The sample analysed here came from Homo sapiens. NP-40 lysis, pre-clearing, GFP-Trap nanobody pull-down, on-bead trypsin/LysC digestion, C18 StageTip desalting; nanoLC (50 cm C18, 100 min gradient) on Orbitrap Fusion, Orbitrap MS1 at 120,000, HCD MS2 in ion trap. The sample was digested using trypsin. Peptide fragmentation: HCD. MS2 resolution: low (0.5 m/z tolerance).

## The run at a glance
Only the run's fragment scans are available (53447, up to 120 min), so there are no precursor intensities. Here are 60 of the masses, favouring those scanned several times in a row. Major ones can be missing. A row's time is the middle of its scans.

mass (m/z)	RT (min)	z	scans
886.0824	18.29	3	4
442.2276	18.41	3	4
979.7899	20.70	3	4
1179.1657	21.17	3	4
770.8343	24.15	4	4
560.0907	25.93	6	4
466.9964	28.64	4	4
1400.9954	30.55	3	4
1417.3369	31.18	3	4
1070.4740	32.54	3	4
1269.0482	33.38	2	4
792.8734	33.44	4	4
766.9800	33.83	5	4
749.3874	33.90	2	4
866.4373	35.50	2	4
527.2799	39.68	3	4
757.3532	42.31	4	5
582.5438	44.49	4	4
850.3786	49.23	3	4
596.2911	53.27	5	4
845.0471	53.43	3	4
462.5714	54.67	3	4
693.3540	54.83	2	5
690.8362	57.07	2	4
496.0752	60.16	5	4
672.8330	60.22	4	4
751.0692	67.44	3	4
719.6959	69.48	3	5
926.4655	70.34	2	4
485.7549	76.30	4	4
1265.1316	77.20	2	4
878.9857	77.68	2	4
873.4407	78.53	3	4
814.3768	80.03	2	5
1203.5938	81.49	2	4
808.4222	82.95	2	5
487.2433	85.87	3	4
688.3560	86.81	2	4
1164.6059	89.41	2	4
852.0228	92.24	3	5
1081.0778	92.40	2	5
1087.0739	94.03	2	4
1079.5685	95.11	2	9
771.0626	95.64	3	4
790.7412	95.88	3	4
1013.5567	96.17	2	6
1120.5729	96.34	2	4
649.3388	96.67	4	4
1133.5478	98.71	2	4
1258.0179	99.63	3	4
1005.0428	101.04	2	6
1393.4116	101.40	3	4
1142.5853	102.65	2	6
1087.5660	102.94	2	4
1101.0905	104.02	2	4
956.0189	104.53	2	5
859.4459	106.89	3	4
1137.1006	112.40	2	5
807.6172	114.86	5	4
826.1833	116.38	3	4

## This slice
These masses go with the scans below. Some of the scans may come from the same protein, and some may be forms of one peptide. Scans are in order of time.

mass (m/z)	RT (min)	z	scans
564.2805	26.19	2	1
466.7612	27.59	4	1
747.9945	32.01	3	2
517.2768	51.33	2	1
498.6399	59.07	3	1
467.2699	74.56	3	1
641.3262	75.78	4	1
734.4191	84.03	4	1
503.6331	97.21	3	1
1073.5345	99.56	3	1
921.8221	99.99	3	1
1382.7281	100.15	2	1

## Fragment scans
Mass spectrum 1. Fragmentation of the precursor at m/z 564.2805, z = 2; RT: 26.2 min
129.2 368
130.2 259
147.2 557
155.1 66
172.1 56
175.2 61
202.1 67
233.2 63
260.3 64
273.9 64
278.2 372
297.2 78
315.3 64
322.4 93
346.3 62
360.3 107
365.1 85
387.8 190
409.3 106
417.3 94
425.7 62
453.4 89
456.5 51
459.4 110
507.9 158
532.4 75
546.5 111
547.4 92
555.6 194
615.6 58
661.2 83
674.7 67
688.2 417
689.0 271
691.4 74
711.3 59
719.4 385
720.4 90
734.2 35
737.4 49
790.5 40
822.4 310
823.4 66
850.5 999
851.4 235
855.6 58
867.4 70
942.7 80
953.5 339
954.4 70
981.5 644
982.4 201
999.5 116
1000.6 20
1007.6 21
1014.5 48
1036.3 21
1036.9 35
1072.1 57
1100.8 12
Best hit: LFRNGMMMK, probability 0.99
Source protein: Endoplasmic reticulum resident protein 44 (ERP44, Q9BS26)
Interpreted peaks: 129.2 y1-H2O, 147.2 y1, 233.2 a2, 278.2 y2, 360.3 b6^2, 409.3 y3, 417.3 b3, 507.9 y8^2, 555.6 p-H2O^2, 691.4 a6, 711.3 y6, 719.4 b6, 720.4 b6 13C, 850.5 b7, 851.4 b7 13C, 867.4 y7, 981.5 b8, 982.4 b8 13C, 1014.5 y8

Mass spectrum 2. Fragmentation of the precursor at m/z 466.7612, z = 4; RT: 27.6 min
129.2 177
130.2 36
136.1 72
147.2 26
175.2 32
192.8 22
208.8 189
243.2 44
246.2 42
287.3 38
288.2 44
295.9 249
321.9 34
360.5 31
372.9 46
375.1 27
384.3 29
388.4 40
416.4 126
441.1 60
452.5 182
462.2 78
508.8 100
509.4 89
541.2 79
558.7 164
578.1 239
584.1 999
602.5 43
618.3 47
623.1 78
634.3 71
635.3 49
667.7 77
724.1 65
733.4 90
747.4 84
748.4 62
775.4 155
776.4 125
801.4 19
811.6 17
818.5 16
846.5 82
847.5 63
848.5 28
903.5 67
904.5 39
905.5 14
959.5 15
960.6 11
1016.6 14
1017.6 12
Best hit: EWFSKPANLHGVILPR, probability 0.90
Source protein: Myotubularin-related protein 10 (MTMR10, Q9NXD2)
Interpreted peaks: 175.2 y1, 288.2 a2, 388.4 b6^2, 452.5 y8^2, 634.3 b11^2, 747.4 a6, 775.4 b6, 846.5 b7

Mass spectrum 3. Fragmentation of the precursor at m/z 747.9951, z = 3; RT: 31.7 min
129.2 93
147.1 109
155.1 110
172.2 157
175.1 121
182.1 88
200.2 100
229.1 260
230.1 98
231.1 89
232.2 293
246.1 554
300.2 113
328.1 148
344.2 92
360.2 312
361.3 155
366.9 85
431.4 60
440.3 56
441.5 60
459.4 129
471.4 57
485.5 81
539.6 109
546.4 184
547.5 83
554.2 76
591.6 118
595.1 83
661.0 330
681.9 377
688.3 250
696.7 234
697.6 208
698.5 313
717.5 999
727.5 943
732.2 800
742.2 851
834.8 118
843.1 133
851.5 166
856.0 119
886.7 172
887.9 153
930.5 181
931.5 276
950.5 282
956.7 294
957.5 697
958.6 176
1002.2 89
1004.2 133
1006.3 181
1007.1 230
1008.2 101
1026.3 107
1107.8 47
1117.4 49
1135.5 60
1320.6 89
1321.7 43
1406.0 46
Best hit: no confident match

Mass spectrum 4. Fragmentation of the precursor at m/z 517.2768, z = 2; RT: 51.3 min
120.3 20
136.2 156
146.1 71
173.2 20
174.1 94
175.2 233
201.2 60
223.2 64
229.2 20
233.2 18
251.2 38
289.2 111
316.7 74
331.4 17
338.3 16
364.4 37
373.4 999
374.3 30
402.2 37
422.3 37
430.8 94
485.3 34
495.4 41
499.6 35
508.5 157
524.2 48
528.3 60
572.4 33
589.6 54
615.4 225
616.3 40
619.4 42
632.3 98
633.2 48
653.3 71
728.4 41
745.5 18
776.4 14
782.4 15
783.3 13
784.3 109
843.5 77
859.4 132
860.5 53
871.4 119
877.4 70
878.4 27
Best hit: (ac)-MDISKKNR, probability 0.98
Source protein: Isoform 3 of Myomesin-3 (MYOM3, Q5VTT5-3)
Interpreted peaks: 146.1 a1, 174.1 b1, 175.2 y1, 289.2 y2 or b2, 316.7 y5^2, 373.4 y6^2 or b6^2, 402.2 b3, 430.8 y7^2, 508.5 p-H2O^2, 528.3 y4-NH3, 615.4 y5-NH3, 616.3 y5-NH3 13C, 632.3 y5, 633.2 y5 13C, 843.5 y7-NH3, 859.4 b7

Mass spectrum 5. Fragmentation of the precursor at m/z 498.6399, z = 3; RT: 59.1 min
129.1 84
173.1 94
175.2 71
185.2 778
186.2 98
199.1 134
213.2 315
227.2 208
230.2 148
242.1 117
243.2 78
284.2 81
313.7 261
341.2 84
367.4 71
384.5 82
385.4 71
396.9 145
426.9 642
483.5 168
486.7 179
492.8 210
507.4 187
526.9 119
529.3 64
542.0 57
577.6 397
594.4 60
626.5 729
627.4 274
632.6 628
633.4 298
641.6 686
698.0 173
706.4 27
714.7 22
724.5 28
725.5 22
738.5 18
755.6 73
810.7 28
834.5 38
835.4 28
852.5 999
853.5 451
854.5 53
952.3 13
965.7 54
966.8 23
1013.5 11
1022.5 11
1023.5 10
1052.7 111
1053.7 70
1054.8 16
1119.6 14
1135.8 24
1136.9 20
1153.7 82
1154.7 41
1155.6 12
Best hit: VLQTSLPEPLRIK, probability 0.99
Source protein: Disintegrin and metalloproteinase domain-containing protein 15 (ADAM15, Q13444)
Interpreted peaks: 129.1 y1-H2O, 185.2 a2, 213.2 b2, 242.1 y2-H2O, 313.7 y5^2, 341.2 b3, 426.9 y7^2, 483.5 y8^2 or b9^2, 492.8 p-H2O^3, 526.9 y9^2, 577.6 y10^2, 626.5 y5, 627.4 y5 13C, 632.6 y11-H2O^2, 641.6 y11^2, 698.0 y12^2, 755.6 y6, 834.5 y7-H2O, 852.5 y7, 853.5 y7 13C, 1052.7 y9, 1053.7 y9 13C, 1135.8 y10-H2O, 1136.9 y10-H2O 13C, 1153.7 y10, 1154.7 y10 13C

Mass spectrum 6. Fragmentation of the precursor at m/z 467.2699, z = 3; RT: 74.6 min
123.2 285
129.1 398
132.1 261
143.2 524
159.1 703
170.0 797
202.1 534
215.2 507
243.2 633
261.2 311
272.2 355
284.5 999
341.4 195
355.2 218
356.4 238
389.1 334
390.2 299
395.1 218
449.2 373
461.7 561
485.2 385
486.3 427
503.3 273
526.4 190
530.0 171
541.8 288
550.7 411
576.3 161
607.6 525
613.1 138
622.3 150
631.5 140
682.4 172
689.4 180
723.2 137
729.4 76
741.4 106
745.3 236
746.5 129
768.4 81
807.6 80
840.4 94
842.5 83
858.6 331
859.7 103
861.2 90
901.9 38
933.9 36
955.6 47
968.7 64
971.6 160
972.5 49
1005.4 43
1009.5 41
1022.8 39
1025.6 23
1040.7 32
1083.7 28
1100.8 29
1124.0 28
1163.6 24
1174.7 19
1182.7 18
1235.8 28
Best hit: WLEILNKIENK, probability 0.99
Source protein: Rho guanine nucleotide exchange factor 28 (ARHGEF28, Q8N1W1)
Interpreted peaks: 129.1 y1-H2O, 159.1 immonium W, 215.2 b3^2, 261.2 y2, 272.2 a2, 390.2 y3, 449.2 b7^2, 486.3 y8^2, 503.3 y4, 541.8 y9-H2O^2, 550.7 y9^2, 607.6 y10^2, 631.5 y5, 745.3 y6, 746.5 y6 13C, 858.6 y7, 859.7 y7 13C, 971.6 y8, 972.5 y8 13C, 1083.7 y9-NH3, 1100.8 y9, 1235.8 b10-H2O

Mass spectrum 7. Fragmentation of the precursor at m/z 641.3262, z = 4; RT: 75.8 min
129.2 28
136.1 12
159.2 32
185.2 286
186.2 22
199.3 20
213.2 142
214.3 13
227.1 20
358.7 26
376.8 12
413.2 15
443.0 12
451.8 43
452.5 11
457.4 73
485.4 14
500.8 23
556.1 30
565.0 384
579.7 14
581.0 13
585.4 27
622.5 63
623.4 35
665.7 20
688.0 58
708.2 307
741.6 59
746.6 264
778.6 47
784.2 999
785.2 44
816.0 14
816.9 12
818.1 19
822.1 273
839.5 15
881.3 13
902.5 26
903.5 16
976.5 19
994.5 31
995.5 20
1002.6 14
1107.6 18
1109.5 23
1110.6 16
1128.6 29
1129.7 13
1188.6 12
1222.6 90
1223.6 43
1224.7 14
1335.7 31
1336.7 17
Best hit: VLIDIREYWMDPEGEMKPGRK, probability 0.99
Source protein: Activated RNA polymerase II transcriptional coactivator p15 (SUB1, P53999)
Interpreted peaks: 129.2 y1-H2O, 136.1 immonium Y, 159.2 immonium W, 185.2 a2, 213.2 b2, 358.7 y6^2, 451.8 y8^2, 457.4 y4, 565.0 y10^2, 585.4 y5, 622.5 y11^2, 688.0 y12^2, 708.2 y17^3, 746.6 y18^3, 784.2 y19^3, 822.1 b13-H2O^2 or y20^3, 839.5 b7, 902.5 y8, 903.5 y8 13C, 1002.6 b8, 1128.6 y10, 1129.7 y10 13C

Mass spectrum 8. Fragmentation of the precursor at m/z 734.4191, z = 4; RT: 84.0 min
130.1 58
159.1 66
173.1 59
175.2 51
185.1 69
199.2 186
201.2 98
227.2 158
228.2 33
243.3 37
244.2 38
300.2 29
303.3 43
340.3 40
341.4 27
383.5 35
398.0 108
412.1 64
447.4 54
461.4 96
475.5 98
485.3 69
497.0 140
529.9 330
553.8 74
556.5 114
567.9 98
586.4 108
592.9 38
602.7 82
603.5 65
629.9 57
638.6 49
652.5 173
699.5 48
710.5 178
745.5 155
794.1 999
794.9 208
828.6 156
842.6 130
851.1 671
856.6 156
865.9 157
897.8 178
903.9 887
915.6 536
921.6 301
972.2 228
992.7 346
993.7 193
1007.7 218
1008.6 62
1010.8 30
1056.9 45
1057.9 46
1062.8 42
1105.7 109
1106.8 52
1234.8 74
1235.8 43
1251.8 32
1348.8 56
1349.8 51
Best hit: LLLAARAIVAIENPADVSVISSRNTGQR, probability 0.99
Source protein: Small ribosomal subunit protein uS2 (RPSA, P08865) (or a close relative)
Interpreted peaks: 175.2 y1, 199.2 a2, 227.2 b2, 303.3 y2, 340.3 b3, 461.4 y4 or b9^2, 497.0 b10^2, 529.9 y15^3, 567.9 y16^3, 602.7 y11^2, 638.6 b6, 652.5 y12^2, 745.5 y14^2, 794.1 y15^2, 851.1 y16^2, 865.9 b17^2 or y25^3, 903.9 y26^3, 915.6 y17^2, 921.6 b9, 972.2 y18^2, 992.7 b10, 993.7 b10 13C, 1007.7 y19^2, 1105.7 b11, 1106.8 b11 13C, 1234.8 b12, 1235.8 b12 13C, 1348.8 b13, 1349.8 b13 13C

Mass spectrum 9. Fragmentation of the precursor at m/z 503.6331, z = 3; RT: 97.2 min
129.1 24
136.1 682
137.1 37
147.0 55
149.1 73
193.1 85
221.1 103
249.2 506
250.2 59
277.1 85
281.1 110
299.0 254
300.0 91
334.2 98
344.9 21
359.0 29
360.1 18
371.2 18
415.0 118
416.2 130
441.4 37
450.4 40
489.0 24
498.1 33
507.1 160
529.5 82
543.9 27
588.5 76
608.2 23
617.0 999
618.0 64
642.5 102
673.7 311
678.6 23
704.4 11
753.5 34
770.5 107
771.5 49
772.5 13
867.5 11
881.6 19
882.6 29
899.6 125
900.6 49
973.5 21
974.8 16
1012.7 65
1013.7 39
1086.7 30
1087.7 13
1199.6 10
Best hit: YLGYLEQLLRLK, probability 0.99
Source protein: Alpha-S1-casein (CSN1S1, P02662, Bos taurus), a common contaminant
Interpreted peaks: 129.1 y1-H2O, 136.1 immonium Y, 147.0 y1, 249.2 a2, 277.1 b2, 334.2 b3, 416.2 y3, 441.4 y7-H2O^2, 450.4 y7^2, 507.1 y8^2, 529.5 y4, 588.5 y9^2, 617.0 y10^2, 642.5 y5, 673.7 y11^2, 753.5 y6-NH3, 770.5 y6, 771.5 y6 13C, 867.5 b7, 882.6 y7-NH3, 899.6 y7, 900.6 y7 13C, 1012.7 y8, 1013.7 y8 13C

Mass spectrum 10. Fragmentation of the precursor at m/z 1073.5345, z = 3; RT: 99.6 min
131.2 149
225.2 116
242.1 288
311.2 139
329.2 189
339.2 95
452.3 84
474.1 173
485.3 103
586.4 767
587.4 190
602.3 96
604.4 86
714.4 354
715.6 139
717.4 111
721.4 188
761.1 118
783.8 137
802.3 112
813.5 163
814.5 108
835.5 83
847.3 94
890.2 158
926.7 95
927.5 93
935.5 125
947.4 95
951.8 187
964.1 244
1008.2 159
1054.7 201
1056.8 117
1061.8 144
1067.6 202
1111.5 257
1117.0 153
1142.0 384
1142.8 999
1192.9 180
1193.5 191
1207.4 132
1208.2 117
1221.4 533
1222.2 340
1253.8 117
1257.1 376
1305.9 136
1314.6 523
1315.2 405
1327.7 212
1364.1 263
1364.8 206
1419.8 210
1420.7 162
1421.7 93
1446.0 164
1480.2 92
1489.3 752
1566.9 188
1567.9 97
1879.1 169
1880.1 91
Best hit: LQSYVDAGTPMYLVIFPEGTRYNPEQTK isolated at M+1, probability 0.35; else LQSYVDAGTPMYLVIFPEGTRYN(deam)PEQTK, probability 0.05; else anything else, probability 0.60
Source protein: 1-acyl-sn-glycerol-3-phosphate acyltransferase epsilon (AGPAT5, Q9NUQ2), if the peptide is right
Interpreted peaks (best match): 225.2 b2-NH3, 242.1 b2, 311.2 b3-H2O, 329.2 b3, 602.3 y5, 761.1 b14-H2O^2, 890.2 y15^2, 935.5 b9, 964.1 y25^3, 1142.0 y19^2, 1192.9 y20^2, 1193.5 y10, 1221.4 y21^2, 1314.6 y23^2, 1364.1 y24^2, 1419.8 y12, 1420.7 y12 13C, 1566.9 y13, 1567.9 y13 13C

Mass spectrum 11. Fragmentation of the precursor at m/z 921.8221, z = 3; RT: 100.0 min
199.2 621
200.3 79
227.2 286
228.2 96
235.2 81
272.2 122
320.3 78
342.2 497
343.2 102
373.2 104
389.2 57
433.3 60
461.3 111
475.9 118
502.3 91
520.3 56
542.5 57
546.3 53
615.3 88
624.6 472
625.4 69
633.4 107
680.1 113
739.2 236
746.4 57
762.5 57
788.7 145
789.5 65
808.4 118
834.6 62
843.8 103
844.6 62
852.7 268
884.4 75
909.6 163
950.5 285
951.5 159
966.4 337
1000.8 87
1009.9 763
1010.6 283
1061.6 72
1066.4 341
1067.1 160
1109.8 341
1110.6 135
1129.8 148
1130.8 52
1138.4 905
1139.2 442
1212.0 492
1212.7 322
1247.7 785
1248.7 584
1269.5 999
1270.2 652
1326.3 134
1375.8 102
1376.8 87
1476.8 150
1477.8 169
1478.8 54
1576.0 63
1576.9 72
Best hit: LLDFGSLSNLQVTQPTVGMNFKTPR, probability 0.99
Source protein: Small ribosomal subunit protein eS17 (RPS17, P08708)
Interpreted peaks: 199.2 a2, 227.2 b2, 272.2 y2, 342.2 b3, 373.2 y3, 461.3 a4, 475.9 y8^2, 546.3 b5, 615.3 b6-H2O, 624.6 y11^2, 633.4 b6, 739.2 y13^2, 746.4 b7, 762.5 y6, 788.7 y14^2, 808.4 y22^3, 852.7 y15^2, 884.4 y24^3, 950.5 y8, 951.5 y8 13C, 966.4 y17^2, 1009.9 y18^2, 1066.4 y19^2, 1109.8 y20^2, 1138.4 y21^2, 1212.0 y22^2, 1247.7 y11, 1248.7 y11 13C, 1269.5 y23^2, 1375.8 y12, 1376.8 y12 13C, 1476.8 y13, 1477.8 y13 13C, 1576.0 y14, 1576.9 y14 13C

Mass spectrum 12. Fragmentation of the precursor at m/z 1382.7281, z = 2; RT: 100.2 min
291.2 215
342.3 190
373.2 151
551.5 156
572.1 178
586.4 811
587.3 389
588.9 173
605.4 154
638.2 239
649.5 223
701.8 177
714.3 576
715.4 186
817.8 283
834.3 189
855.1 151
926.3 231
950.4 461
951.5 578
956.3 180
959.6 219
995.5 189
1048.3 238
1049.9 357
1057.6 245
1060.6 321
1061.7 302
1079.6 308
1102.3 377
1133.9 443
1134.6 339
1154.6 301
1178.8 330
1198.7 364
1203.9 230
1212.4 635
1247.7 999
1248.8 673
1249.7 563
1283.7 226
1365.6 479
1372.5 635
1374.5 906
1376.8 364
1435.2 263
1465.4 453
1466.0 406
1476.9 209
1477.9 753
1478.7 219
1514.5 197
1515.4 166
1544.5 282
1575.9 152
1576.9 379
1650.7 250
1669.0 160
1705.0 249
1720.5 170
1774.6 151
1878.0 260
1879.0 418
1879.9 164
Best hit: LLDFGSLSNLQVTQPTVGMNFKTPR isolated at M+1, probability 0.40; else LLDFGSLSNLQVTQ(deam)PTVGMNFKTPR, probability 0.25; else LLDFGSLSNLQVTQPTVGMN(deam)FKTPR, probability 0.15; else anything else, probability 0.20
Source protein: Small ribosomal subunit protein eS17 (RPS17, P08708), if the peptide is right
Interpreted peaks (best match): 342.3 b3, 373.2 y3, 605.4 a6, 950.4 y8, 1060.6 b10, 1247.7 y11, 1248.8 y11 13C, 1476.9 y13, 1575.9 y14

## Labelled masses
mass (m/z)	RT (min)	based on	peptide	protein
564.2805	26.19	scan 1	LFRNGMMMK	ERP44
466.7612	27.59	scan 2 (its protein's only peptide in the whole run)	EWFSKPANLHGVILPR	MTMR10 (rests on one peptide)
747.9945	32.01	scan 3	unlabelled	-
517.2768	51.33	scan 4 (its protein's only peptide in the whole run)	(ac)-MDISKKNR	MYOM3 (rests on one peptide)
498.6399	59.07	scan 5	VLQTSLPEPLRIK	ADAM15
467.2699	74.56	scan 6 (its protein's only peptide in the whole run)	WLEILNKIENK	ARHGEF28 (rests on one peptide)
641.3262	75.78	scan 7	VLIDIREYWMDPEGEMKPGRK	SUB1
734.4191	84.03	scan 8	LLLAARAIVAIENPADVSVISSRNTGQR	RPSA (or a close relative)
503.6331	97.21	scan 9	YLGYLEQLLRLK	CSN1S1 of Bos taurus, a contaminant
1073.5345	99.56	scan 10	LQSYVDAGTPMYLVIFPEGTRYNPEQTK isolated at M+1 (only a guess)	AGPAT5, if the peptide is right
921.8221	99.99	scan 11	LLDFGSLSNLQVTQPTVGMNFKTPR	RPS17
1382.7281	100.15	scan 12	LLDFGSLSNLQVTQPTVGMNFKTPR isolated at M+1 (only a guess)	RPS17, if the peptide is right